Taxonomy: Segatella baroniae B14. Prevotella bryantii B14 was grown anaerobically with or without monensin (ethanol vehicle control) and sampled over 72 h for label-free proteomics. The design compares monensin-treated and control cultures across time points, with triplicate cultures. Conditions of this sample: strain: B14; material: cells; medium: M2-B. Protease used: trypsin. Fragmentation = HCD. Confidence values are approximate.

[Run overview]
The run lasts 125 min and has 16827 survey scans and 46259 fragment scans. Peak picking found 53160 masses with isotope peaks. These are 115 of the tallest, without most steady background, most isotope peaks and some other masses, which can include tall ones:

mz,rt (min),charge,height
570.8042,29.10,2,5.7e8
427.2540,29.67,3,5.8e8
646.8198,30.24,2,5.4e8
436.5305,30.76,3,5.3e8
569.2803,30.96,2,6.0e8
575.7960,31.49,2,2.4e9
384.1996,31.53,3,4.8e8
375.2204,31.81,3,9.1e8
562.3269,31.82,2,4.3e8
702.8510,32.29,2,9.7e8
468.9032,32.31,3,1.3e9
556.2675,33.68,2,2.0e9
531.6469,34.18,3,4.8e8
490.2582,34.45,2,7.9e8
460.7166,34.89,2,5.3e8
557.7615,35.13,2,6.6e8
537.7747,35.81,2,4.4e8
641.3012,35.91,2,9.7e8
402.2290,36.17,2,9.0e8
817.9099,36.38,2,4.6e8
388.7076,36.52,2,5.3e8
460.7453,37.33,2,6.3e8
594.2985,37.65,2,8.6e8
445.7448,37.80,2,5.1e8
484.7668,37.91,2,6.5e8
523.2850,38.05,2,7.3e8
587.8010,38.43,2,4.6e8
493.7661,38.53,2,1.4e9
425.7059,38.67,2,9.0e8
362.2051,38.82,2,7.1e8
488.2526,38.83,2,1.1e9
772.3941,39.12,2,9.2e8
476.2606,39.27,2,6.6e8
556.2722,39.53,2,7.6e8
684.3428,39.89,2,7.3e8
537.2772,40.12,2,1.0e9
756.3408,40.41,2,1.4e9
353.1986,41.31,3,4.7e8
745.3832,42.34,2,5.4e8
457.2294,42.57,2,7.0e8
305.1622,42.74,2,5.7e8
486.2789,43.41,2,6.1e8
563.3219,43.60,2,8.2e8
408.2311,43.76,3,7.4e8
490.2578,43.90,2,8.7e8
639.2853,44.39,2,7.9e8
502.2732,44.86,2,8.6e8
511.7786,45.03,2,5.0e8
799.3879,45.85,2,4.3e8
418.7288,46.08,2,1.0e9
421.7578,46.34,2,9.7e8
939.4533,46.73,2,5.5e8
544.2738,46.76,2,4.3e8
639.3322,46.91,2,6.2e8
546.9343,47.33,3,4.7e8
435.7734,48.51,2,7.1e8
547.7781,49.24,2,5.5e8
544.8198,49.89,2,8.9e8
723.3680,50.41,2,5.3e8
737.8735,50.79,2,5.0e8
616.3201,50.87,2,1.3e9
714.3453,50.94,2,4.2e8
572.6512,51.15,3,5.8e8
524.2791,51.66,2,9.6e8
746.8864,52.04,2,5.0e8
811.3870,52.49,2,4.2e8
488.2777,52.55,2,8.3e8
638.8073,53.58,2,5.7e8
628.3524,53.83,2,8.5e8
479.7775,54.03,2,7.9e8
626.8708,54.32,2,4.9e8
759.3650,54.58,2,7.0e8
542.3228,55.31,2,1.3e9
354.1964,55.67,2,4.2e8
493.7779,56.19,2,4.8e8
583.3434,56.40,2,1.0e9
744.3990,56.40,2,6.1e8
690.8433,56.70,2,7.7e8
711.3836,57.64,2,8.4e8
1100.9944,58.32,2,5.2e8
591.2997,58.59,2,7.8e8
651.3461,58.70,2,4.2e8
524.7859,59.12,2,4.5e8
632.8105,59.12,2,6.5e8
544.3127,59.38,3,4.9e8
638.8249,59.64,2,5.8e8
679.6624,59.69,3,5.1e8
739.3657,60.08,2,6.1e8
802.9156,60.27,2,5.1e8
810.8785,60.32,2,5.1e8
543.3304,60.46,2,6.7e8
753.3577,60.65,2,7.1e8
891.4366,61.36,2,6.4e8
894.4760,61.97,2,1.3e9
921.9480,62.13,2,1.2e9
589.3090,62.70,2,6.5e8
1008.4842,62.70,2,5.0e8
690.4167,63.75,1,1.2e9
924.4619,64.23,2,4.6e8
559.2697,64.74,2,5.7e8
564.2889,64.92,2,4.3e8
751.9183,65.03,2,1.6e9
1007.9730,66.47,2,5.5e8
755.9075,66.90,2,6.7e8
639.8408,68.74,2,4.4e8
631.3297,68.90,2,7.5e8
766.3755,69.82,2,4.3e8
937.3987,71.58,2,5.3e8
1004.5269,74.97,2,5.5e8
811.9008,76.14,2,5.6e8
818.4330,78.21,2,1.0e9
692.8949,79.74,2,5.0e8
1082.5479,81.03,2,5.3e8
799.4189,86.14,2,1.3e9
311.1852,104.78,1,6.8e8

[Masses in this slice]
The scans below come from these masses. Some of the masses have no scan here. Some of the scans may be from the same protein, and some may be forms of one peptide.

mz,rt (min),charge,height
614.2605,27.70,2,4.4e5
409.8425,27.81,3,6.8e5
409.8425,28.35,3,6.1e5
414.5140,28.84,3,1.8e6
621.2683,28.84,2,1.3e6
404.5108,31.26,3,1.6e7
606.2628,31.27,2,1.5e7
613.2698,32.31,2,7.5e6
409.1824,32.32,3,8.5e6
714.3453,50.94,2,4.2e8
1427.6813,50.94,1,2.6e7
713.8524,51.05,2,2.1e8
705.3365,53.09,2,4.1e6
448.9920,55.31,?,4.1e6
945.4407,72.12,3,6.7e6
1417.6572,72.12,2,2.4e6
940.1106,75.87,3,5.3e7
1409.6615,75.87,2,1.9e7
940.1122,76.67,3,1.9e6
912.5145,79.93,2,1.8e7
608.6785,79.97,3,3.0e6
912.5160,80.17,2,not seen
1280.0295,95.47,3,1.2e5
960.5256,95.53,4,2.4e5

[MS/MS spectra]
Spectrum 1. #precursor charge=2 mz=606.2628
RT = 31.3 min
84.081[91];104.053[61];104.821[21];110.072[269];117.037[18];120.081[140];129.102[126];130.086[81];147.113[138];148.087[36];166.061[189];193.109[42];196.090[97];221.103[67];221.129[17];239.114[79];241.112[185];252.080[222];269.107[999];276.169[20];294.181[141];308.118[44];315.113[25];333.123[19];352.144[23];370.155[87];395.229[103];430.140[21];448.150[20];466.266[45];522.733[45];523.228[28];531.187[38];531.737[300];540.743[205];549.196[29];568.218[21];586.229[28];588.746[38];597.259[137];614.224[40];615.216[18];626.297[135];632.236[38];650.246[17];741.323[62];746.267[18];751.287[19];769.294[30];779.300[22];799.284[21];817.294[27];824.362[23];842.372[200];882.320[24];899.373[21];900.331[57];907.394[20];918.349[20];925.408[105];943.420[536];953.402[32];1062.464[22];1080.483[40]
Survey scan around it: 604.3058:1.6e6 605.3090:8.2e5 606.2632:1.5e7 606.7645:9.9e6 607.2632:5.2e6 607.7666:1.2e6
Fragment assignments: [(84.08, "imm. K-NH3"), (104.05, "imm. M"), (110.07, "imm. H"), (120.08, "imm. F"), (129.10, "y1-H2O"), (130.09, "y1-NH3"), (147.11, "y1"), (221.10, "internal HT-H2O"), (239.11, "internal HT"), (241.11, "a2"), (269.11, "b2"), (276.17, "y2-H2O"), (294.18, "y2"), (315.11, "internal C(+57.02)AT-H2O"), (333.12, "internal C(+57.02)AT"), (352.14, "b3-H2O"), (370.16, "b3"), (395.23, "y3"), (448.15, "internal TDC(+57.02)A"), (466.27, "y4"), (531.74, "y9-H2O^2"), (540.74, "y9^2"), (568.22, "b5-H2O"), (586.23, "b5"), (597.26, "parent-H2O^2"), (626.30, "y5"), (741.32, "y6"), (746.27, "b6"), (799.28, "b7-H2O"), (817.29, "b7"), (824.36, "y7-H2O"), (842.37, "y7"), (900.33, "b8-H2O"), (918.35, "b8"), (925.41, "y8-H2O"), (943.42, "y8"), (1062.46, "y9-H2O"), (1080.48, "y9")]
Suggested sequence: MHTTDC(+57.02)ATFK
Posterior probability: 0.99
Other contenders: n/a
Source protein: Putative L-asparaginase (PBR_1713, D8DV97, Segatella baroniae)

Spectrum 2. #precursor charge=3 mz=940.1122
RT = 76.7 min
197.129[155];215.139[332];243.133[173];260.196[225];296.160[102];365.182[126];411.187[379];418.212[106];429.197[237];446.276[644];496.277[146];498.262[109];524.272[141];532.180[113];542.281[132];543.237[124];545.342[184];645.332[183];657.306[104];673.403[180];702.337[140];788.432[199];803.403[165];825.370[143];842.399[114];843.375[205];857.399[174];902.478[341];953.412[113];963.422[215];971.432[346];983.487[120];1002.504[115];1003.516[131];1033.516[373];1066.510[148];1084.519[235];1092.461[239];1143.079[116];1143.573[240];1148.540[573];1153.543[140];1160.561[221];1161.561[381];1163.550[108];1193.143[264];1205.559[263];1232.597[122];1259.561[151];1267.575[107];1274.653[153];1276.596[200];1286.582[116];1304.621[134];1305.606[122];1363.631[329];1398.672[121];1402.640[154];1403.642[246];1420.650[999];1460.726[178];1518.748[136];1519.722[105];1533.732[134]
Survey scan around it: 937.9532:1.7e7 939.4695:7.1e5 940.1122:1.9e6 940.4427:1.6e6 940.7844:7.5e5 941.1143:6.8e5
Fragment assignments: [(215.14, "a2"), (243.13, "b2"), (260.20, "y2"), (296.16, "b3-H2O"), (411.19, "b4-H2O"), (429.20, "b4"), (446.28, "y3"), (524.27, "b5-H2O"), (542.28, "b5"), (545.34, "y4"), (657.31, "b6"), (673.40, "y5"), (788.43, "y6"), (825.37, "b8-H2O"), (843.38, "b8"), (902.48, "y7"), (953.41, "b9-H2O"), (971.43, "b9"), (1033.52, "y8"), (1066.51, "b10-H2O"), (1084.52, "b10"), (1148.54, "y9"), (1153.54, "b11-H2O"), (1259.56, "y10-NH3"), (1267.58, "b12-H2O"), (1276.60, "y10"), (1363.63, "y11"), (1398.67, "b13"), (1402.64, "y12-H2O"), (1403.64, "y12-H2O M+1"), (1420.65, "y12"), (1533.73, "y13")]
Suggested sequence: ELADIDGEQLSNIGSQDMNDQVWLK
Posterior probability: 0.99
Other contenders: n/a
Source protein: Putative L-asparaginase (PBR_1713, D8DV97, Segatella baroniae)

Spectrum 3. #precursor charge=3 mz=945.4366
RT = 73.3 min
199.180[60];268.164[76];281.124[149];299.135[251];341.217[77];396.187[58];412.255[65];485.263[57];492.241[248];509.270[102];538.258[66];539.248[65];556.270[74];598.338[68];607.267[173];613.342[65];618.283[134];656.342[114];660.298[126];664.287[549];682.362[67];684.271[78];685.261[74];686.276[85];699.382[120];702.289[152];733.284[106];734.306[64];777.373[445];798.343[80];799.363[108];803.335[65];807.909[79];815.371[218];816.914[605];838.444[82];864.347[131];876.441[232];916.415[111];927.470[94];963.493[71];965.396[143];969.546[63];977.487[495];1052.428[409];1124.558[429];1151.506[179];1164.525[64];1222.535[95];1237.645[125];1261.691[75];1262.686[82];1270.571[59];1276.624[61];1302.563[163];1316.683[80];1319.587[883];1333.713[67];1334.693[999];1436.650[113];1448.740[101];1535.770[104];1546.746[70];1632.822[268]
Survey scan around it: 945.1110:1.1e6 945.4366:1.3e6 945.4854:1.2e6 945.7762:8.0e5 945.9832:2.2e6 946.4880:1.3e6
Fragment assignments: [(1164.53, "y9"), (1436.65, "y12")]
Suggested sequence: ELADIDGEQLSNIGSQDM(+15.99)NDQVWLK
Posterior probability: 0.60
Other contenders: n/a
Source protein: Putative L-asparaginase (PBR_1713, D8DV97, Segatella baroniae), if the peptide is right
Another precursor seems to contribute: LLNAWTPTNMGSNIPAVSTMDNNNEK, 3+, precursor 944.78. Ions: b3 341.22, b4 412.26, b5 598.34, y5 618.28, b6 699.38, y7 864.35, y8 965.40, y9 1052.43, y10 1151.51, y11 1222.54, y12 1319.59

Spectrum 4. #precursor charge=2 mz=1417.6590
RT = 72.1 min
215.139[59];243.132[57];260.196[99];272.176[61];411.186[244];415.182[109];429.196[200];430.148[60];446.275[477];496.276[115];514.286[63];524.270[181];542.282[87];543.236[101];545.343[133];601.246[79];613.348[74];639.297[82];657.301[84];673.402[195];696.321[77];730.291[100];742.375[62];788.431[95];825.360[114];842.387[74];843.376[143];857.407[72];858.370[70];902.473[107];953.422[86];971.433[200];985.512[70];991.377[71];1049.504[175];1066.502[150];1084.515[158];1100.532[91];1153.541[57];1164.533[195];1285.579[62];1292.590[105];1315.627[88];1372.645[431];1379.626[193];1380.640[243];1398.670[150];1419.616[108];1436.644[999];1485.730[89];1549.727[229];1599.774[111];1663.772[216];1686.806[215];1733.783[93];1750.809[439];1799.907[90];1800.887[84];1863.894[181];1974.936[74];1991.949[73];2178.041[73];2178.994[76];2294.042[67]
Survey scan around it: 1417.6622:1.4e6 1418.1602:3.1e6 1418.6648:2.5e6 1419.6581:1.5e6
Against scan 2, this peptide measures about 15.99 Da heavier. Recurring here: that scan's b10, b13, y2, y3, y4, y5, y6 and y7. Moved by the same mass: that scan's y8 to 1049.50, y9 to 1164.53, y10 to 1292.59, y11 to 1379.63, y12 to 1436.64.
Fragment assignments: [(215.14, "a2"), (243.13, "b2"), (260.20, "y2"), (411.19, "b4-H2O"), (415.18, "internal ADID"), (429.20, "b4"), (446.28, "y3"), (514.29, "a5"), (524.27, "b5-H2O"), (542.28, "b5"), (545.34, "y4"), (639.30, "b6-H2O"), (657.30, "b6"), (673.40, "y5"), (696.32, "b7-H2O"), (788.43, "y6"), (825.36, "b8-H2O"), (843.38, "b8"), (902.47, "y7"), (953.42, "b9-H2O"), (971.43, "b9"), (985.51, "y8-CH4SO"), (1049.50, "y8"), (1066.50, "b10-H2O"), (1084.52, "b10"), (1100.53, "y9-CH4SO"), (1153.54, "b11-H2O"), (1164.53, "y9"), (1285.58, "b12"), (1292.59, "y10"), (1315.63, "y11-CH4SO"), (1372.65, "y12-CH4SO"), (1379.63, "y11"), (1380.64, "y11 M+1"), (1398.67, "b13"), (1419.62, "y12-NH3"), (1436.64, "y12"), (1485.73, "y13-CH4SO"), (1549.73, "y13"), (1599.77, "y14-CH4SO"), (1663.77, "y14"), (1686.81, "y15-CH4SO"), (1733.78, "y15-NH3"), (1750.81, "y15"), (1863.89, "y16"), (1974.94, "y17-NH3"), (1991.95, "y17")]
Suggested sequence: ELADIDGEQLSNIGSQDM(+15.99)NDQVWLK
Posterior probability: 0.99
Other contenders: n/a
Source protein: Putative L-asparaginase (PBR_1713, D8DV97, Segatella baroniae)

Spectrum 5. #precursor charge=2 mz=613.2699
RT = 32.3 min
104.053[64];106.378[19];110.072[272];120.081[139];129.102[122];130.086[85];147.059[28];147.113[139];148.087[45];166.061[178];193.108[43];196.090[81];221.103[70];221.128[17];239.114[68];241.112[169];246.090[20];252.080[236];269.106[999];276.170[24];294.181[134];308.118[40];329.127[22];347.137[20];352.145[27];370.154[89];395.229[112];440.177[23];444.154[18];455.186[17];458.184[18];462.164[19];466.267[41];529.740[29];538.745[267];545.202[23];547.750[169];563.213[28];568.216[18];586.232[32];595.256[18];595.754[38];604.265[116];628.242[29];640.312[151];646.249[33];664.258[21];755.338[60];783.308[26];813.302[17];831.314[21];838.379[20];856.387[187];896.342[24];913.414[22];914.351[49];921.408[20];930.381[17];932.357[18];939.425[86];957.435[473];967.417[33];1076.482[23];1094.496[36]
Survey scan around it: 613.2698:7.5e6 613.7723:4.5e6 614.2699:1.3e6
Relative to scan 1, the neutral mass is about 14.01 Da heavier. The peaks in common include scan 1's b2, b3, b5, y1, y2, y3 and y4. Moved by the same mass: that scan's b7 to 831.31, b8 to 932.36, y5 to 640.31, y6 to 755.34, y7 to 856.39.
Fragment assignments: [(104.05, "imm. M"), (110.07, "imm. H"), (120.08, "imm. F"), (129.10, "y1-H2O"), (130.09, "y1-NH3"), (147.11, "y1"), (221.10, "internal HT-H2O"), (239.11, "internal HT"), (241.11, "a2"), (246.09, "internal C(+71.04)A"), (269.11, "b2"), (276.17, "y2-H2O"), (294.18, "y2"), (329.13, "internal C(+71.04)AT-H2O"), (347.14, "internal C(+71.04)AT"), (352.15, "b3-H2O"), (370.15, "b3"), (395.23, "y3"), (455.19, "internal HTTD"), (462.16, "internal TDC(+71.04)A"), (466.27, "y4"), (538.75, "y9-H2O^2"), (547.75, "y9^2"), (568.22, "b5-H2O"), (586.23, "b5"), (604.27, "parent-H2O^2"), (640.31, "y5"), (755.34, "y6"), (813.30, "b7-H2O"), (831.31, "b7"), (838.38, "y7-H2O"), (856.39, "y7"), (914.35, "b8-H2O"), (932.36, "b8"), (939.43, "y8-H2O"), (957.44, "y8"), (1076.48, "y9-H2O"), (1094.50, "y9")]
Suggested sequence: MHTTDC(+71.04)ATFK
Posterior probability: 0.90
Other contenders: n/a
Source protein: Putative L-asparaginase (PBR_1713, D8DV97, Segatella baroniae)

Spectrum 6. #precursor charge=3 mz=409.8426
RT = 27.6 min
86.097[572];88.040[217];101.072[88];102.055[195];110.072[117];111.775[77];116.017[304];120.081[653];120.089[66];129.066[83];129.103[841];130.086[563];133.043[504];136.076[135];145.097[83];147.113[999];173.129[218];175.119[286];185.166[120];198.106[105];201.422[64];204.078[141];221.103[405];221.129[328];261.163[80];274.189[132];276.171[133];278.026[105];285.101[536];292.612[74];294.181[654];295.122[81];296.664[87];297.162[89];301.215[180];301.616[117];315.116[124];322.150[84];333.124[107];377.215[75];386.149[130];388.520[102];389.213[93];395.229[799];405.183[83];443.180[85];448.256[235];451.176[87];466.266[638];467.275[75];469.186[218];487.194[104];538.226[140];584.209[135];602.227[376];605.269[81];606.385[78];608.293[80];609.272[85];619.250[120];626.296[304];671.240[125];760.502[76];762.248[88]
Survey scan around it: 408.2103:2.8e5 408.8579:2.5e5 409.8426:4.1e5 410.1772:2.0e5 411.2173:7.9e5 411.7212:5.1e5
Against scan 1, the neutral mass is about 15.99 Da heavier. Shared peaks include that scan's y1, y2, y3, y4 and y5. Moved by the same mass: scan 1's b2 to 285.10, b3 to 386.15, b5 to 602.23, b6 to 762.25.
Fragment assignments: [(88.04, "imm. D"), (110.07, "imm. H"), (120.08, "imm. F"), (129.10, "y1-H2O"), (130.09, "y1-NH3"), (133.04, "imm. C(cam)"), (147.11, "y1"), (221.10, "b2-CH4SO"), (276.17, "y2-H2O"), (285.10, "b2"), (292.61, "b5-H2O^2"), (294.18, "y2"), (301.62, "b5^2"), (322.15, "b3-CH4SO"), (333.12, "internal C(+57.02)AT"), (377.22, "y3-H2O"), (386.15, "b3"), (395.23, "y3"), (448.26, "y4-H2O"), (466.27, "y4"), (469.19, "b4-H2O"), (487.19, "b4"), (538.23, "b5-CH4SO"), (584.21, "b5-H2O"), (602.23, "b5"), (609.27, "y5-NH3"), (626.30, "y5"), (762.25, "b6")]
Suggested sequence: M(+15.99)HTTDC(+57.02)ATFK
Posterior probability: 0.99
Other contenders: n/a
Source protein: Putative L-asparaginase (PBR_1713, D8DV97, Segatella baroniae)

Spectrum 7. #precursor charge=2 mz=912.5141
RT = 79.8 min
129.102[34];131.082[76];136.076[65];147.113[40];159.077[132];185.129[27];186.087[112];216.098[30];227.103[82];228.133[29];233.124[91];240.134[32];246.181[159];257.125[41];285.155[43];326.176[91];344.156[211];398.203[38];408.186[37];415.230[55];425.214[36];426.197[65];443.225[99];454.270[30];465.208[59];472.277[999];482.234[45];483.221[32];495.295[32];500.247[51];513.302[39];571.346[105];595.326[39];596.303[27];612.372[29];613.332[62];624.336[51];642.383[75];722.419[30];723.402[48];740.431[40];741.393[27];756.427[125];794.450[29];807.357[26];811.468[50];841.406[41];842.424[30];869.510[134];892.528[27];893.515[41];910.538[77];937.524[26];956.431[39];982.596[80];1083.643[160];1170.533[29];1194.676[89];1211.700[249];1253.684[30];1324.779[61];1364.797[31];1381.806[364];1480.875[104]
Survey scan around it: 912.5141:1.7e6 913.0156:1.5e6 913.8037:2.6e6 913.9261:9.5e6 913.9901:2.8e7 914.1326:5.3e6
Fragment assignments: [(129.10, "y1-H2O"), (131.08, "a2"), (147.11, "y1"), (159.08, "b2"), (186.09, "internal GQ"), (216.10, "b3"), (227.10, "internal PE"), (228.13, "internal QV"), (246.18, "y2"), (257.13, "internal AGQ"), (285.16, "internal GQV"), (344.16, "b4"), (415.23, "a5"), (425.21, "b5-H2O"), (426.20, "b5-NH3"), (443.23, "b5"), (454.27, "y4-H2O"), (472.28, "y4"), (482.23, "b6-H2O"), (483.22, "b6-NH3"), (500.25, "b6"), (571.35, "y5"), (595.33, "b7-H2O"), (596.30, "b7-NH3"), (613.33, "b7"), (642.38, "y6"), (741.39, "b8"), (756.43, "y7"), (869.51, "y8"), (982.60, "y9"), (1083.64, "y10"), (1194.68, "y11-NH3"), (1211.70, "y11"), (1253.68, "b13"), (1324.78, "y12"), (1381.81, "y13"), (1480.88, "y14")]
Suggested sequence: SAGQVGIQTLLNAVPEVK
Posterior probability: 0.99
Other contenders: n/a
Source protein: Putative L-asparaginase (PBR_1713, D8DV97, Segatella baroniae)

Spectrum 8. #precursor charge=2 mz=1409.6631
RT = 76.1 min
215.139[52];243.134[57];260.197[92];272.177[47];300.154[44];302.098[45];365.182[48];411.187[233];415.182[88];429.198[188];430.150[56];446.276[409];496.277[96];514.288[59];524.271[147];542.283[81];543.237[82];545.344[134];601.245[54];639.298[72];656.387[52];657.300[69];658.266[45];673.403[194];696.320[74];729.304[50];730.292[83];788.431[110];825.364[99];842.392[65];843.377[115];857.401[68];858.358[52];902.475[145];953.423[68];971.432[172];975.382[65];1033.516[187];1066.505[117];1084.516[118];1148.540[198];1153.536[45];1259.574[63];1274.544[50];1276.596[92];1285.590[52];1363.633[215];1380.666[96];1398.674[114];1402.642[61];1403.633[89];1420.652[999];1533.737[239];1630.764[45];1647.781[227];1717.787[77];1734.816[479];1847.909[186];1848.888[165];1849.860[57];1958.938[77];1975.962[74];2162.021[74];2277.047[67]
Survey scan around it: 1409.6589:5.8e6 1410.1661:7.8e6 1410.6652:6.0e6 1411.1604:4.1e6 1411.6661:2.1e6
The same neutral mass as scan 2, in a different charge state. The peaks in common include scan 2's y6, y7, y8, y9, y10, y11, y12 and y13.
Fragment assignments: [(215.14, "a2"), (243.13, "b2"), (260.20, "y2"), (300.15, "internal LAD"), (302.10, "internal DGE"), (411.19, "b4-H2O"), (415.18, "internal ADID"), (429.20, "b4"), (446.28, "y3"), (514.29, "a5"), (524.27, "b5-H2O"), (542.28, "b5"), (545.34, "y4"), (639.30, "b6-H2O"), (673.40, "y5"), (696.32, "b7-H2O"), (788.43, "y6"), (825.36, "b8-H2O"), (843.38, "b8"), (902.48, "y7"), (953.42, "b9-H2O"), (971.43, "b9"), (1033.52, "y8"), (1066.51, "b10-H2O"), (1084.52, "b10"), (1148.54, "y9"), (1153.54, "b11-H2O"), (1259.57, "y10-NH3"), (1276.60, "y10"), (1285.59, "b12"), (1363.63, "y11"), (1380.67, "b13-H2O"), (1398.67, "b13"), (1402.64, "y12-H2O"), (1403.63, "y12-NH3"), (1420.65, "y12"), (1533.74, "y13"), (1630.76, "y14-NH3"), (1647.78, "y14"), (1717.79, "y15-NH3"), (1734.82, "y15"), (1847.91, "y16"), (1958.94, "y17-NH3"), (1975.96, "y17"), (2162.02, "y19"), (2277.05, "y20")]
Suggested sequence: ELADIDGEQLSNIGSQDMNDQVWLK
Posterior probability: 0.99
Other contenders: n/a
Source protein: Putative L-asparaginase (PBR_1713, D8DV97, Segatella baroniae)

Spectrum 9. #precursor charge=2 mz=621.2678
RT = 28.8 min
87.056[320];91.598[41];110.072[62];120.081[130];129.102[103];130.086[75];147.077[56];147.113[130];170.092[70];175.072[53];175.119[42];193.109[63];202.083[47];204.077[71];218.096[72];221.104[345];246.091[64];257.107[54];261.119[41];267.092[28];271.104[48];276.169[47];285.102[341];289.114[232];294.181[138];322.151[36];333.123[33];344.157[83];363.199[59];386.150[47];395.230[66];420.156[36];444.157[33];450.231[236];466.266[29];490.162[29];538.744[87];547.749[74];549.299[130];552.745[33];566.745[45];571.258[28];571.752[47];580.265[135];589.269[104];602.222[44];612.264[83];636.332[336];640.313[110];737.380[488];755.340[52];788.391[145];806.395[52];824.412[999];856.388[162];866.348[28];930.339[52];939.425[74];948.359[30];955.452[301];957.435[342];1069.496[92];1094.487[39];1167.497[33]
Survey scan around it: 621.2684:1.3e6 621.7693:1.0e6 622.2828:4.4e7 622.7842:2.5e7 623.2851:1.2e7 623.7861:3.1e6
Against scan 6, this peptide measures about 14.02 Da heavier. The peaks in common include that scan's b2, b3, b5, y1, y2, y3 and y4. Shifted by that mass: that scan's y5 to 640.31.
Fragment assignments: [(110.07, "imm. H"), (120.08, "imm. F"), (129.10, "y1-H2O"), (130.09, "y1-NH3"), (147.11, "y1"), (221.10, "b2-CH4SO"), (257.11, "a2"), (267.09, "b2-H2O"), (276.17, "y2-H2O"), (285.10, "b2"), (294.18, "y2"), (322.15, "b3-CH4SO"), (386.15, "b3"), (395.23, "y3"), (466.27, "y4"), (538.74, "y9-H2O^2"), (547.75, "y9^2"), (589.27, "parent-CH4SO^2"), (602.22, "b5"), (612.26, "parent-H2O^2"), (640.31, "y5"), (755.34, "y6"), (856.39, "y7"), (930.34, "b8-H2O"), (939.43, "y8-H2O"), (948.36, "b8"), (957.44, "y8"), (1094.49, "y9")]
Suggested sequence: M(+15.99)HTTDC(+71.04)ATFK
Posterior probability: 0.90
Other contenders: n/a
Source protein: Putative L-asparaginase (PBR_1713, D8DV97, Segatella baroniae)

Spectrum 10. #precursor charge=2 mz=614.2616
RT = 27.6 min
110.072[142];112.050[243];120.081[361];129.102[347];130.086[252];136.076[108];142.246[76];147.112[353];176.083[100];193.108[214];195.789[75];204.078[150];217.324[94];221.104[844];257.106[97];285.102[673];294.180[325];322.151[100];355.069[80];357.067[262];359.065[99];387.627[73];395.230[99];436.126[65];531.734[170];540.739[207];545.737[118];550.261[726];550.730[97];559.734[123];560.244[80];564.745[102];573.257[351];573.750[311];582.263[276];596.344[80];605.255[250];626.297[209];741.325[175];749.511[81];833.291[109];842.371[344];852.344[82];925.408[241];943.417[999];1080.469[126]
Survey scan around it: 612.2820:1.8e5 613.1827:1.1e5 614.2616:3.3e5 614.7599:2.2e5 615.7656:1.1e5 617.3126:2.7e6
Same neutral mass as scan 6, at another charge and at about the same time. Shared peaks include scan 6's b2, y1, y2, y3 and y5.
Fragment assignments: [(110.07, "imm. H"), (120.08, "imm. F"), (129.10, "y1-H2O"), (130.09, "y1-NH3"), (147.11, "y1"), (221.10, "b2-CH4SO"), (257.11, "a2"), (285.10, "b2"), (294.18, "y2"), (322.15, "b3-CH4SO"), (395.23, "y3"), (531.73, "y9-H2O^2"), (540.74, "y9^2"), (582.26, "parent-CH4SO^2"), (605.26, "parent-H2O^2"), (626.30, "y5"), (741.33, "y6"), (833.29, "b7"), (842.37, "y7"), (925.41, "y8-H2O"), (943.42, "y8"), (1080.47, "y9")]
Suggested sequence: M(+15.99)HTTDC(+57.02)ATFK
Posterior probability: 0.99
Other contenders: n/a
Source protein: Putative L-asparaginase (PBR_1713, D8DV97, Segatella baroniae)

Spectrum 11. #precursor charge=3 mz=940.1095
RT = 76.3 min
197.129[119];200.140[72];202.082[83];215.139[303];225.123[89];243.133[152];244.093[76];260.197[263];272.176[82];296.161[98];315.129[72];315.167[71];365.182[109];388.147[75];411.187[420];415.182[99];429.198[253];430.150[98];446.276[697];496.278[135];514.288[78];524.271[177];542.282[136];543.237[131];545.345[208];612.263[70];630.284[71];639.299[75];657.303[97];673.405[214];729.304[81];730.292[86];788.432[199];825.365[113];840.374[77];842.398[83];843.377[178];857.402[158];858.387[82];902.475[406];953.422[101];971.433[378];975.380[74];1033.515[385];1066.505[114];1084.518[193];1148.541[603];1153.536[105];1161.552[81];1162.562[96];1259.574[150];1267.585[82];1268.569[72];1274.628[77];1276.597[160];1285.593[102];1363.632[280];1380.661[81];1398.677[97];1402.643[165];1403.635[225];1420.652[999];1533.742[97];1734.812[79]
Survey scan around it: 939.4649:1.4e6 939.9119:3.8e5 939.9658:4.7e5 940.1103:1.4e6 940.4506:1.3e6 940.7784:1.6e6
Same neutral mass as scan 8, in a different charge state and at about the same time. The peaks in common include scan 8's y7, y8, y9, y10, y11, y12, y13 and y15.
Fragment assignments: [(202.08, "internal SN"), (215.14, "a2"), (225.12, "b2-H2O"), (243.13, "b2"), (244.09, "internal QD"), (260.20, "y2"), (296.16, "b3-H2O"), (315.13, "internal GEQ"), (315.17, "internal LSN"), (388.15, "internal GSQD"), (411.19, "b4-H2O"), (415.18, "internal ADID"), (429.20, "b4"), (446.28, "y3"), (514.29, "a5"), (524.27, "b5-H2O"), (542.28, "b5"), (545.35, "y4"), (630.28, "y10-NH3^2"), (639.30, "b6-H2O"), (657.30, "b6"), (673.41, "y5"), (788.43, "y6"), (825.37, "b8-H2O"), (843.38, "b8"), (902.48, "y7"), (953.42, "b9-H2O"), (971.43, "b9"), (1033.52, "y8"), (1066.51, "b10-H2O"), (1084.52, "b10"), (1148.54, "y9"), (1153.54, "b11-H2O"), (1259.57, "y10-NH3"), (1267.59, "b12-H2O"), (1268.57, "b12-NH3"), (1276.60, "y10"), (1285.59, "b12"), (1363.63, "y11"), (1380.66, "b13-H2O"), (1398.68, "b13"), (1402.64, "y12-H2O"), (1403.64, "y12-NH3"), (1420.65, "y12"), (1533.74, "y13"), (1734.81, "y15")]
Suggested sequence: ELADIDGEQLSNIGSQDMNDQVWLK
Posterior probability: 0.99
Other contenders: n/a
Source protein: Putative L-asparaginase (PBR_1713, D8DV97, Segatella baroniae)

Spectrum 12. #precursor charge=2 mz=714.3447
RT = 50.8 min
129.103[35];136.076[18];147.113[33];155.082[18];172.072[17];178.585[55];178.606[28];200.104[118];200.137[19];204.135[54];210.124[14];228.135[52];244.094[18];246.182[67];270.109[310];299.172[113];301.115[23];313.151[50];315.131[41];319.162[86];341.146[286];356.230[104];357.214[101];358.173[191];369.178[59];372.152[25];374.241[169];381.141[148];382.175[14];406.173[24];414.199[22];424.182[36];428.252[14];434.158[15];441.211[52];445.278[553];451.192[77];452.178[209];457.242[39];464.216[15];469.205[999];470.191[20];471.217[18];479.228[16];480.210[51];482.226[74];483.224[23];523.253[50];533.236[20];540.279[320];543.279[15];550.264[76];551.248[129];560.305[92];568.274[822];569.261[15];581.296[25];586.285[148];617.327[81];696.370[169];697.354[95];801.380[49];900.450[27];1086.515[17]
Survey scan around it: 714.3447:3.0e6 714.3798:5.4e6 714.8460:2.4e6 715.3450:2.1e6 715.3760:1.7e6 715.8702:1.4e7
Fragment assignments: [(129.10, "y1-H2O"), (136.08, "imm. Y"), (147.11, "y1"), (204.14, "y2"), (210.12, "b3-H2O"), (228.14, "b3"), (319.16, "y3"), (382.18, "b5-NH3"), (464.22, "y4-H2O"), (482.23, "y4"), (581.30, "y5"), (801.38, "y7"), (900.45, "y8"), (1086.52, "y10")]
Suggested sequence: GGINGEVGYVYN(+0.98)GK
Posterior probability: 0.90
Other contenders: n/a
Source protein: Putative L-asparaginase (PBR_1713, D8DV97, Segatella baroniae)

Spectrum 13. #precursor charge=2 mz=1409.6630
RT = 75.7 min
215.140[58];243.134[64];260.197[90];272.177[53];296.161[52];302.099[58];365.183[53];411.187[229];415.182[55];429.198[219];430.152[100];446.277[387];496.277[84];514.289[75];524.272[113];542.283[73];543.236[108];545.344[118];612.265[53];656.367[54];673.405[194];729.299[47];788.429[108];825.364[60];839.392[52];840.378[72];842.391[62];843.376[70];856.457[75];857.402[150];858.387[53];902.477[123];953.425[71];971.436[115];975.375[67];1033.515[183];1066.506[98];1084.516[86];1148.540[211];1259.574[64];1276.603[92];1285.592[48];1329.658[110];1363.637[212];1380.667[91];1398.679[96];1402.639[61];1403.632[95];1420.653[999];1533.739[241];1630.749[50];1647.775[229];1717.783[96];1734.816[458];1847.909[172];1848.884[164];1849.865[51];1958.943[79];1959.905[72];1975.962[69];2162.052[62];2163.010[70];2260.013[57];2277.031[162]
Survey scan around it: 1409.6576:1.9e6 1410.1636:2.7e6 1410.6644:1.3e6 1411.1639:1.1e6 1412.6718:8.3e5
Same precursor as scan 8 and at about the same time. Shared peaks include scan 8's y11, y12, y13, y14, y15, y16, y17 and y20.
Fragment assignments: [(215.14, "a2"), (243.13, "b2"), (260.20, "y2"), (296.16, "b3-H2O"), (302.10, "internal DGE"), (411.19, "b4-H2O"), (415.18, "internal ADID"), (429.20, "b4"), (446.28, "y3"), (514.29, "a5"), (524.27, "b5-H2O"), (542.28, "b5"), (545.34, "y4"), (673.41, "y5"), (788.43, "y6"), (825.36, "b8-H2O"), (843.38, "b8"), (902.48, "y7"), (953.43, "b9-H2O"), (971.44, "b9"), (1033.52, "y8"), (1066.51, "b10-H2O"), (1084.52, "b10"), (1148.54, "y9"), (1259.57, "y10-NH3"), (1276.60, "y10"), (1285.59, "b12"), (1363.64, "y11"), (1380.67, "b13-H2O"), (1398.68, "b13"), (1402.64, "y12-H2O"), (1403.63, "y12-NH3"), (1420.65, "y12"), (1533.74, "y13"), (1630.75, "y14-NH3"), (1647.78, "y14"), (1717.78, "y15-NH3"), (1734.82, "y15"), (1847.91, "y16"), (1958.94, "y17-NH3"), (1975.96, "y17"), (2260.01, "y20-NH3"), (2277.03, "y20")]
Suggested sequence: ELADIDGEQLSNIGSQDMNDQVWLK
Posterior probability: 0.99
Other contenders: n/a
Source protein: Putative L-asparaginase (PBR_1713, D8DV97, Segatella baroniae)

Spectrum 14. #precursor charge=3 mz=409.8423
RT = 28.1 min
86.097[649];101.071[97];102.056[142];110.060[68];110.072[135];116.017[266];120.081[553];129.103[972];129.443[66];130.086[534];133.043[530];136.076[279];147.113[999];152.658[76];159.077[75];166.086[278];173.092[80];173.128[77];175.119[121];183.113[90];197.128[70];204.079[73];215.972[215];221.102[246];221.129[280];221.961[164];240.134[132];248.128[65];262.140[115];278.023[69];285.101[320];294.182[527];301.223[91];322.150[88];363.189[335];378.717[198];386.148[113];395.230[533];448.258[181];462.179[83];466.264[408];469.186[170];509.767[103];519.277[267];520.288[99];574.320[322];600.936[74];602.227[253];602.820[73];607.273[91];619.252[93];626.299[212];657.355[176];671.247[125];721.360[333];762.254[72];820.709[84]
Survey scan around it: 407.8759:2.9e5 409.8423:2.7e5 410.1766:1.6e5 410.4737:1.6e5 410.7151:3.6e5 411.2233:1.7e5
Same precursor as scan 6. The peaks in common include scan 6's b3, b5, b6, y1, y2, y3, y4 and y5.
Fragment assignments: [(110.07, "imm. H"), (120.08, "imm. F"), (129.10, "y1-H2O"), (130.09, "y1-NH3"), (133.04, "imm. C(cam)"), (147.11, "y1"), (221.10, "b2-CH4SO"), (285.10, "b2"), (294.18, "y2"), (322.15, "b3-CH4SO"), (386.15, "b3"), (395.23, "y3"), (448.26, "y4-H2O"), (466.26, "y4"), (469.19, "b4-H2O"), (602.23, "b5"), (626.30, "y5"), (762.25, "b6")]
Suggested sequence: M(+15.99)HTTDC(+57.02)ATFK
Posterior probability: 0.99
Other contenders: n/a
Source protein: Putative L-asparaginase (PBR_1713, D8DV97, Segatella baroniae)

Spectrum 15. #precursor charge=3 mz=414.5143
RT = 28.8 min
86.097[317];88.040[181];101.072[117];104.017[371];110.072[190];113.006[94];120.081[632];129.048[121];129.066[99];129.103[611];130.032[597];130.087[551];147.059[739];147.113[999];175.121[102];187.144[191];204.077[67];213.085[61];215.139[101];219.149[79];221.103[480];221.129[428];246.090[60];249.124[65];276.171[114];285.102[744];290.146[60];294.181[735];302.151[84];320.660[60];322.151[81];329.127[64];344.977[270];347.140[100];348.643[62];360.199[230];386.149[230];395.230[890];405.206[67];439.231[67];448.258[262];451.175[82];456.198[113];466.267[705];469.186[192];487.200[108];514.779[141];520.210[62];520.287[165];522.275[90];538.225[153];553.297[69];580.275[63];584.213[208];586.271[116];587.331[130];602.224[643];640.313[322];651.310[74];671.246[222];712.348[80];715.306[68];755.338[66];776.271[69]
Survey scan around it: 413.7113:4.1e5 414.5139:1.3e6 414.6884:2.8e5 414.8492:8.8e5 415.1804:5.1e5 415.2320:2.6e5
Same neutral mass as scan 9, at another charge and at about the same time. The peaks in common include scan 9's b3, b5, y1, y2, y3, y4, y5 and y6.
Fragment assignments: [(88.04, "imm. D"), (110.07, "imm. H"), (120.08, "imm. F"), (129.10, "y1-H2O"), (130.09, "y1-NH3"), (147.11, "y1"), (221.10, "b2-CH4SO"), (221.13, "internal TF-CO"), (246.09, "internal C(+71.04)A"), (249.12, "internal TF"), (276.17, "y2-H2O"), (285.10, "b2"), (294.18, "y2"), (320.66, "y5^2"), (322.15, "b3-CH4SO"), (329.13, "internal C(+71.04)AT-H2O"), (347.14, "internal C(+71.04)AT"), (386.15, "b3"), (395.23, "y3"), (448.26, "y4-H2O"), (466.27, "y4"), (469.19, "b4-H2O"), (487.20, "b4"), (538.23, "b5-CH4SO"), (584.21, "b5-H2O"), (602.22, "b5"), (640.31, "y5"), (755.34, "y6"), (776.27, "b6")]
Suggested sequence: M(+15.99)HTTDC(+71.04)ATFK
Posterior probability: 0.90
Other contenders: n/a
Source protein: Putative L-asparaginase (PBR_1713, D8DV97, Segatella baroniae)

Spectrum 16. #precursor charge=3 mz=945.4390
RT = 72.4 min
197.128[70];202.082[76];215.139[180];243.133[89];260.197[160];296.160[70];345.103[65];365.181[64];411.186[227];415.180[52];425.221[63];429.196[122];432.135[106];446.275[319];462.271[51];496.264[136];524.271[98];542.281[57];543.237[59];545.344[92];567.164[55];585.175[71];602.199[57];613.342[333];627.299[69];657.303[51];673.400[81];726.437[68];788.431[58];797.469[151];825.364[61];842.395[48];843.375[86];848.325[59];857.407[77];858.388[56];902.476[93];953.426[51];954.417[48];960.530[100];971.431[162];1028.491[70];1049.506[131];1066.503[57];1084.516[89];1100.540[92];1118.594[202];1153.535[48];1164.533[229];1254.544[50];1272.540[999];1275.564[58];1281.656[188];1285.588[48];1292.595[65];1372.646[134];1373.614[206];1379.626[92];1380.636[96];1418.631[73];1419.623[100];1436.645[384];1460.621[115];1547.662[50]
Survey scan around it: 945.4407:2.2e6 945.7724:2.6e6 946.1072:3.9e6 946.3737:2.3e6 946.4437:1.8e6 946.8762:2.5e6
The same neutral mass as scan 4, at another charge and at about the same time. Recurring here: scan 4's y5, y6, y7, y8, y9, y10, y11 and y12.
Fragment assignments: [(202.08, "internal SN"), (215.14, "a2"), (243.13, "b2"), (260.20, "y2"), (296.16, "b3-H2O"), (411.19, "b4-H2O"), (415.18, "internal ADID"), (429.20, "b4"), (446.28, "y3"), (524.27, "b5-H2O"), (542.28, "b5"), (545.34, "y4"), (657.30, "b6"), (673.40, "y5"), (788.43, "y6"), (825.36, "b8-H2O"), (843.38, "b8"), (902.48, "y7"), (953.43, "b9-H2O"), (971.43, "b9"), (1049.51, "y8"), (1066.50, "b10-H2O"), (1084.52, "b10"), (1100.54, "y9-CH4SO"), (1153.54, "b11-H2O"), (1164.53, "y9"), (1275.56, "y10-NH3"), (1285.59, "b12"), (1292.60, "y10"), (1372.65, "y12-CH4SO"), (1379.63, "y11"), (1380.64, "y11 M+1"), (1418.63, "y12-H2O"), (1419.62, "y12-NH3"), (1436.65, "y12")]
Suggested sequence: ELADIDGEQLSNIGSQDM(+15.99)NDQVWLK
Posterior probability: 0.99
Other contenders: n/a
Source protein: Putative L-asparaginase (PBR_1713, D8DV97, Segatella baroniae)

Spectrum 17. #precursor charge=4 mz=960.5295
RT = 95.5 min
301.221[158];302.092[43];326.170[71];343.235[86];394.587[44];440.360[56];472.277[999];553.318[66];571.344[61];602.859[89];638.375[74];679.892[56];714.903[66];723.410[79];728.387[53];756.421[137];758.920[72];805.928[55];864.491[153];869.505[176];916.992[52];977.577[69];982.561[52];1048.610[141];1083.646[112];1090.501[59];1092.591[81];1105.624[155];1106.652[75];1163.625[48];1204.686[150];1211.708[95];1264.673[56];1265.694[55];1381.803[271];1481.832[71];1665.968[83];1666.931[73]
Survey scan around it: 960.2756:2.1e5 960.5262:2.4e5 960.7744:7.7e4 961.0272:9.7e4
Fragment assignments: [(326.17, "internal VPE"), (472.28, "y4"), (553.32, "b12^2"), (571.34, "y5"), (602.86, "b13^2"), (638.38, "b14^2"), (679.89, "b15-H2O^2"), (723.41, "b16-H2O^2"), (756.42, "y7"), (758.92, "b17-H2O^2"), (864.49, "b9"), (869.51, "y8"), (916.99, "b21-H2O^2"), (977.58, "b10"), (1048.61, "b11"), (1083.65, "y10"), (1105.62, "b12"), (1204.69, "b13"), (1211.71, "y11"), (1381.80, "y13"), (1665.97, "y16")]
Suggested sequence: IHIIATGGTIAGVATSAASSAYSAGQVGIQTLLNAVPEVK selected as M+2
Posterior probability: 0.85
Other contenders: n/a
Source protein: Putative L-asparaginase (PBR_1713, D8DV97, Segatella baroniae)

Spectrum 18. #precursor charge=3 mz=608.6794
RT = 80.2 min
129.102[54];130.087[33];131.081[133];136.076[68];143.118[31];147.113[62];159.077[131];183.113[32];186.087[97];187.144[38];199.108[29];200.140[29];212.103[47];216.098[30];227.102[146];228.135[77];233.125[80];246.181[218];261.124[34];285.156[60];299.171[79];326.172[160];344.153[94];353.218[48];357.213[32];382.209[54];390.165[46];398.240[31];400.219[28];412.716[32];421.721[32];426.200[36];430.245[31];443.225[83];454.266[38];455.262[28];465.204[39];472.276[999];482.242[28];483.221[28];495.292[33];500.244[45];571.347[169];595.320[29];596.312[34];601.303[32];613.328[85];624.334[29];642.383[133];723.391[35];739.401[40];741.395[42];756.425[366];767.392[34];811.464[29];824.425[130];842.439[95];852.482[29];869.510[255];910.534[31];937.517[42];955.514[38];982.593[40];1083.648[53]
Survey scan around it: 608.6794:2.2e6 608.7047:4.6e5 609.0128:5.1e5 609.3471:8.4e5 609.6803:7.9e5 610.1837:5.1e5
Same neutral mass as scan 7, in a different charge state and at about the same time. The peaks in common include that scan's y2, y4, y5, y6, y7, y8, y9 and y10.
Fragment assignments: [(129.10, "y1-H2O"), (130.09, "y1-NH3"), (131.08, "a2"), (147.11, "y1"), (159.08, "b2"), (186.09, "internal GQ"), (199.11, "internal PE-CO"), (200.14, "internal QV-CO"), (216.10, "b3"), (227.10, "internal PE"), (228.14, "internal QV"), (246.18, "y2"), (285.16, "internal GQV"), (299.17, "internal GIQ"), (326.17, "internal VPE"), (344.15, "b4"), (357.21, "y3-H2O"), (382.21, "internal NAVP"), (398.24, "internal QVGI"), (400.22, "internal GIQT"), (426.20, "b5-NH3"), (443.23, "b5"), (454.27, "y4-H2O"), (472.28, "y4"), (482.24, "b6-H2O"), (483.22, "b6-NH3"), (500.24, "b6"), (571.35, "y5"), (595.32, "b7-H2O"), (596.31, "b7-NH3"), (613.33, "b7"), (642.38, "y6"), (739.40, "y7-NH3"), (741.40, "b8"), (756.43, "y7"), (824.43, "b9-H2O"), (842.44, "b9"), (852.48, "y8-NH3"), (869.51, "y8"), (937.52, "b10-H2O"), (955.51, "b10"), (982.59, "y9"), (1083.65, "y10")]
Suggested sequence: SAGQVGIQTLLNAVPEVK
Posterior probability: 0.99
Other contenders: n/a
Source protein: Putative L-asparaginase (PBR_1713, D8DV97, Segatella baroniae)

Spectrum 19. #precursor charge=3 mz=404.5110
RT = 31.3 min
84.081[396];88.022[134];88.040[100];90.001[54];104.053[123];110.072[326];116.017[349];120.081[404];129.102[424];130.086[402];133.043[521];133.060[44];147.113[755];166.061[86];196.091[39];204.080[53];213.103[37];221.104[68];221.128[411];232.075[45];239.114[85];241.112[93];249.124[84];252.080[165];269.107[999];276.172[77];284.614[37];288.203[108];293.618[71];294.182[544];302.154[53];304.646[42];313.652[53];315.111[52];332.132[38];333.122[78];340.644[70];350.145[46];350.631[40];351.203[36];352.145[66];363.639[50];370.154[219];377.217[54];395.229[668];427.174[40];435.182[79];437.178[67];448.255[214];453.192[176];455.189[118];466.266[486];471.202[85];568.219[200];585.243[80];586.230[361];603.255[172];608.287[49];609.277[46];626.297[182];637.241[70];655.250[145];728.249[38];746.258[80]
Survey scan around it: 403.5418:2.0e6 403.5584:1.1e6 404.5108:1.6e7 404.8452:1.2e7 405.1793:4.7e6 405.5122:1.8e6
Same neutral mass as scan 1, in a different charge state and at about the same time. Shared peaks include scan 1's b3, b5, b6, y1, y2, y3, y4 and y5.
Fragment assignments: [(84.08, "imm. K-NH3"), (88.04, "imm. D"), (104.05, "imm. M"), (110.07, "imm. H"), (120.08, "imm. F"), (129.10, "y1-H2O"), (130.09, "y1-NH3"), (133.04, "imm. C(cam)"), (147.11, "y1"), (204.08, "internal C(+57.02)A-CO"), (221.10, "internal HT-H2O"), (221.13, "internal TF-CO"), (232.08, "internal C(+57.02)A"), (239.11, "internal HT"), (241.11, "a2"), (249.12, "internal TF"), (269.11, "b2"), (276.17, "y2-H2O"), (284.61, "b5-H2O^2"), (293.62, "b5^2"), (294.18, "y2"), (304.65, "y5-H2O^2"), (313.65, "y5^2"), (315.11, "internal C(+57.02)AT-H2O"), (333.12, "internal C(+57.02)AT"), (352.15, "b3-H2O"), (370.15, "b3"), (377.22, "y3-H2O"), (395.23, "y3"), (448.26, "y4-H2O"), (453.19, "b4-H2O"), (455.19, "internal HTTD"), (466.27, "y4"), (471.20, "b4"), (568.22, "b5-H2O"), (586.23, "b5"), (608.29, "y5-H2O"), (626.30, "y5"), (728.25, "b6-H2O"), (746.26, "b6")]
Suggested sequence: MHTTDC(+57.02)ATFK
Posterior probability: 0.99
Other contenders: n/a
Source protein: Putative L-asparaginase (PBR_1713, D8DV97, Segatella baroniae)

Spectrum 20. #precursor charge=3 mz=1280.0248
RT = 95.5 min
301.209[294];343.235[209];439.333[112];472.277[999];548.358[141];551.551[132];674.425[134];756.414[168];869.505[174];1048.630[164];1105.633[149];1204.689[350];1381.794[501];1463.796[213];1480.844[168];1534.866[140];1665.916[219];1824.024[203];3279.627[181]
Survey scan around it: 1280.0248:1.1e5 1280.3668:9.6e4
Fragment assignments: [(472.28, "y4"), (548.36, "b5"), (756.41, "y7"), (869.51, "y8"), (1048.63, "b11"), (1105.63, "b12"), (1204.69, "b13"), (1381.79, "y13"), (1463.80, "b16"), (1534.87, "b17"), (1824.02, "y18")]
Suggested sequence: IHIIATGGTIAGVATSAASSAYSAGQVGIQTLLNAVPEVK selected as M+1
Posterior probability: 0.85
Other contenders: IHIIATGGTIAGVATSAASSAYSAGQ(+0.98)VGIQTLLNAVPEVK [0.05]
Source protein: Putative L-asparaginase (PBR_1713, D8DV97, Segatella baroniae)

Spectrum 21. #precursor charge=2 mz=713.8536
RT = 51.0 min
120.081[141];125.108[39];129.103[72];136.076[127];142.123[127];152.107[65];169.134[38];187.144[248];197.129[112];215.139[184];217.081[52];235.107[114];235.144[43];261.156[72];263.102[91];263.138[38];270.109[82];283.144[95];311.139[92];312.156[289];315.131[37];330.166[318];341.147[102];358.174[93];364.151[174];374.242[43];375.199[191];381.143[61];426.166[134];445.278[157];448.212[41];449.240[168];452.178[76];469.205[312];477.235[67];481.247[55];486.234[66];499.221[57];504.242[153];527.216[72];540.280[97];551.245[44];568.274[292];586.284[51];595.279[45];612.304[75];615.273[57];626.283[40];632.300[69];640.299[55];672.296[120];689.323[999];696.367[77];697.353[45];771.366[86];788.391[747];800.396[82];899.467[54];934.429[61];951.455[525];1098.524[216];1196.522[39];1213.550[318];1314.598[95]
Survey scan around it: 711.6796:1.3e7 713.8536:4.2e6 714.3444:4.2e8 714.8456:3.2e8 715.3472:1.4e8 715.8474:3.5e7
Relative to scan 12, the neutral mass is about 0.98 Da lighter. Shifted by that mass: that scan's y4 to 481.25, y7 to 800.40, y8 to 899.47.
Fragment assignments: [(129.10, "y1-H2O"), (136.08, "imm. Y"), (481.25, "y4"), (800.40, "y7"), (899.47, "y8")]
Suggested sequence: GGINGEVGYVYNGK
Posterior probability: 0.60
Other contenders: n/a
Source protein: Putative L-asparaginase (PBR_1713, D8DV97, Segatella baroniae), if the peptide is right
Another precursor seems to contribute: LTDFYVGQENNK, 2+, precursor 714.35. Ions: b2 215.14, y2 261.16, b3 330.17, y3 375.20, b4 477.24, y4 504.24, y5 632.30, b5 640.30, y6 689.32, y7 788.39, y8 951.46, y9 1098.52, y10 1213.55, y11 1314.60

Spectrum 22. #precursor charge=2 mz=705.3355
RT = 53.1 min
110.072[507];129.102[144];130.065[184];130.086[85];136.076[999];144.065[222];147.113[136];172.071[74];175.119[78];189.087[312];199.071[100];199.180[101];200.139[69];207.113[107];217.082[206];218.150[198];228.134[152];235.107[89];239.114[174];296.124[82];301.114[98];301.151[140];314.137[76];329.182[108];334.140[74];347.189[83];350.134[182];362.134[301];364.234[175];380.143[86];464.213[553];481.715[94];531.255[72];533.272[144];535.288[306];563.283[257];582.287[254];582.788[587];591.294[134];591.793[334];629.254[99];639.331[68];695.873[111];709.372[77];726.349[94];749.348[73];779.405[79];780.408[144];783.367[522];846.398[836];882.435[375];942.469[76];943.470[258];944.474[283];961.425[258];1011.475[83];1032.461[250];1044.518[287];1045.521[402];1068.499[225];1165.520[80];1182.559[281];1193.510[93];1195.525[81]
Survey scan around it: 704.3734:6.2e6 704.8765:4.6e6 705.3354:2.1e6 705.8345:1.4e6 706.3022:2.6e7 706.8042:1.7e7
Relative to scan 12, the neutral mass is about 18.02 Da lighter. Recurring here: scan 12's b3 and y1. Moved by the same mass: scan 12's y3 to 301.15, y4 to 464.21, y5 to 563.28, y7 to 783.37, y8 to 882.44.
Fragment assignments: [(129.10, "y1-H2O"), (130.09, "y1-NH3"), (136.08, "imm. Y"), (147.11, "y1"), (200.14, "a3"), (228.13, "b3"), (301.11, "internal NGE"), (301.15, "y3"), (464.21, "y4"), (563.28, "y5"), (726.35, "y6"), (783.37, "y7"), (882.44, "y8"), (1011.48, "y9"), (1068.50, "y10"), (1165.52, "y11-NH3")]
Suggested sequence: GGINGEVGYVYN(-17.03)GK
Posterior probability: 0.75
Other contenders: n/a
Source protein: Putative L-asparaginase (PBR_1713, D8DV97, Segatella baroniae), if the peptide is right

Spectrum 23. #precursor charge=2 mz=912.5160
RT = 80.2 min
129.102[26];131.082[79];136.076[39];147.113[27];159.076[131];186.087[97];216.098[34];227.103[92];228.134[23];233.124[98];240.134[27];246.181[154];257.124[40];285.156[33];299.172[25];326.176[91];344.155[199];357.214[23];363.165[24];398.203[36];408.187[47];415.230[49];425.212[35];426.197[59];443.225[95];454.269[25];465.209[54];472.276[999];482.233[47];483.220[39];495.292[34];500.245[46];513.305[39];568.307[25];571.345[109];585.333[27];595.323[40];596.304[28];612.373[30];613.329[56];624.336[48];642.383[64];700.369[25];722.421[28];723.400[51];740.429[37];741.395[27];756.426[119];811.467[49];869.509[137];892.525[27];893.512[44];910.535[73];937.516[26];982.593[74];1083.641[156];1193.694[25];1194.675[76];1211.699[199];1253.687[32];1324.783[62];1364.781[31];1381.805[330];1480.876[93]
Same neutral mass as scan 18, in a different charge state and at about the same time. Shared peaks include scan 18's y2, y4, y5, y6, y7, y8, y9 and y10.
Fragment assignments: [(129.10, "y1-H2O"), (131.08, "a2"), (147.11, "y1"), (159.08, "b2"), (186.09, "internal GQ"), (216.10, "b3"), (227.10, "internal PE"), (228.13, "internal QV"), (246.18, "y2"), (257.12, "internal AGQ"), (285.16, "internal GQV"), (299.17, "internal GIQ"), (344.16, "b4"), (357.21, "y3-H2O"), (415.23, "a5"), (425.21, "b5-H2O"), (426.20, "b5-NH3"), (443.23, "b5"), (454.27, "y4-H2O"), (472.28, "y4"), (482.23, "b6-H2O"), (483.22, "b6-NH3"), (500.25, "b6"), (571.35, "y5"), (585.33, "a7"), (595.32, "b7-H2O"), (596.30, "b7-NH3"), (613.33, "b7"), (642.38, "y6"), (741.40, "b8"), (756.43, "y7"), (869.51, "y8"), (937.52, "b10-H2O"), (982.59, "y9"), (1083.64, "y10"), (1193.69, "y11-H2O"), (1194.68, "y11-NH3"), (1211.70, "y11"), (1253.69, "b13"), (1324.78, "y12"), (1364.78, "y13-NH3"), (1381.81, "y13"), (1480.88, "y14")]
Suggested sequence: SAGQVGIQTLLNAVPEVK
Posterior probability: 0.99
Other contenders: n/a
Source protein: Putative L-asparaginase (PBR_1713, D8DV97, Segatella baroniae)

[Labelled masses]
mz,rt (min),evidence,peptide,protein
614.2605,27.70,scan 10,M(+15.99)HTTDC(+57.02)ATFK,Putative L-asparaginase (D8DV97)
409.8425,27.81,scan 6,M(+15.99)HTTDC(+57.02)ATFK,Putative L-asparaginase (D8DV97)
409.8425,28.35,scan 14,M(+15.99)HTTDC(+57.02)ATFK,Putative L-asparaginase (D8DV97)
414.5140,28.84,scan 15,M(+15.99)HTTDC(+71.04)ATFK,Putative L-asparaginase (D8DV97)
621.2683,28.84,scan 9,M(+15.99)HTTDC(+71.04)ATFK,Putative L-asparaginase (D8DV97)
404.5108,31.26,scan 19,MHTTDC(+57.02)ATFK,Putative L-asparaginase (D8DV97)
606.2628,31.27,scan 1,MHTTDC(+57.02)ATFK,Putative L-asparaginase (D8DV97)
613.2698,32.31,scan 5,MHTTDC(+71.04)ATFK,Putative L-asparaginase (D8DV97)
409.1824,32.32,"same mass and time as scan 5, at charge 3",MHTTDC(+71.04)ATFK,Putative L-asparaginase (D8DV97)
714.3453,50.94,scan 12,GGINGEVGYVYN(+0.98)GK,Putative L-asparaginase (D8DV97)
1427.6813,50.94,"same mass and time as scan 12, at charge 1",GGINGEVGYVYN(+0.98)GK,Putative L-asparaginase (D8DV97)
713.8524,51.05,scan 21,GGINGEVGYVYNGK (uncertain),"Putative L-asparaginase (D8DV97), if the peptide is right"
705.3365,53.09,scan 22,GGINGEVGYVYN(-17.03)GK (uncertain),"Putative L-asparaginase (D8DV97), if the peptide is right"
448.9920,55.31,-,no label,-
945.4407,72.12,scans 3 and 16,ELADIDGEQLSNIGSQDM(+15.99)NDQVWLK,Putative L-asparaginase (D8DV97)
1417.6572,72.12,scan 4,ELADIDGEQLSNIGSQDM(+15.99)NDQVWLK,Putative L-asparaginase (D8DV97)
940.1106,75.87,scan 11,ELADIDGEQLSNIGSQDMNDQVWLK,Putative L-asparaginase (D8DV97)
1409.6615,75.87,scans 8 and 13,ELADIDGEQLSNIGSQDMNDQVWLK,Putative L-asparaginase (D8DV97)
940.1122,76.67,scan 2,ELADIDGEQLSNIGSQDMNDQVWLK,Putative L-asparaginase (D8DV97)
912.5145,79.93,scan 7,SAGQVGIQTLLNAVPEVK,Putative L-asparaginase (D8DV97)
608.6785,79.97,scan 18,SAGQVGIQTLLNAVPEVK,Putative L-asparaginase (D8DV97)
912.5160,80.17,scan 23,SAGQVGIQTLLNAVPEVK,Putative L-asparaginase (D8DV97)
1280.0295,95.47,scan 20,IHIIATGGTIAGVATSAASSAYSAGQVGIQTLLNAVPEVK selected as M+1,Putative L-asparaginase (D8DV97)
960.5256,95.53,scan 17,IHIIATGGTIAGVATSAASSAYSAGQVGIQTLLNAVPEVK selected as M+2,Putative L-asparaginase (D8DV97)

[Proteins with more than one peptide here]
- Scans 1, 2, 4, 5, 6, 7, 8, 9, 10, 11, 12, 13, 14, 15, 16, 17, 18, 19, 20 and 23: 5 peptides of Putative L-asparaginase (PBR_1713, D8DV97, Segatella baroniae). These scans cover residues 25-89 and 186-209 of its 350 residues. Scans 3, 21 and 22 may belong here too.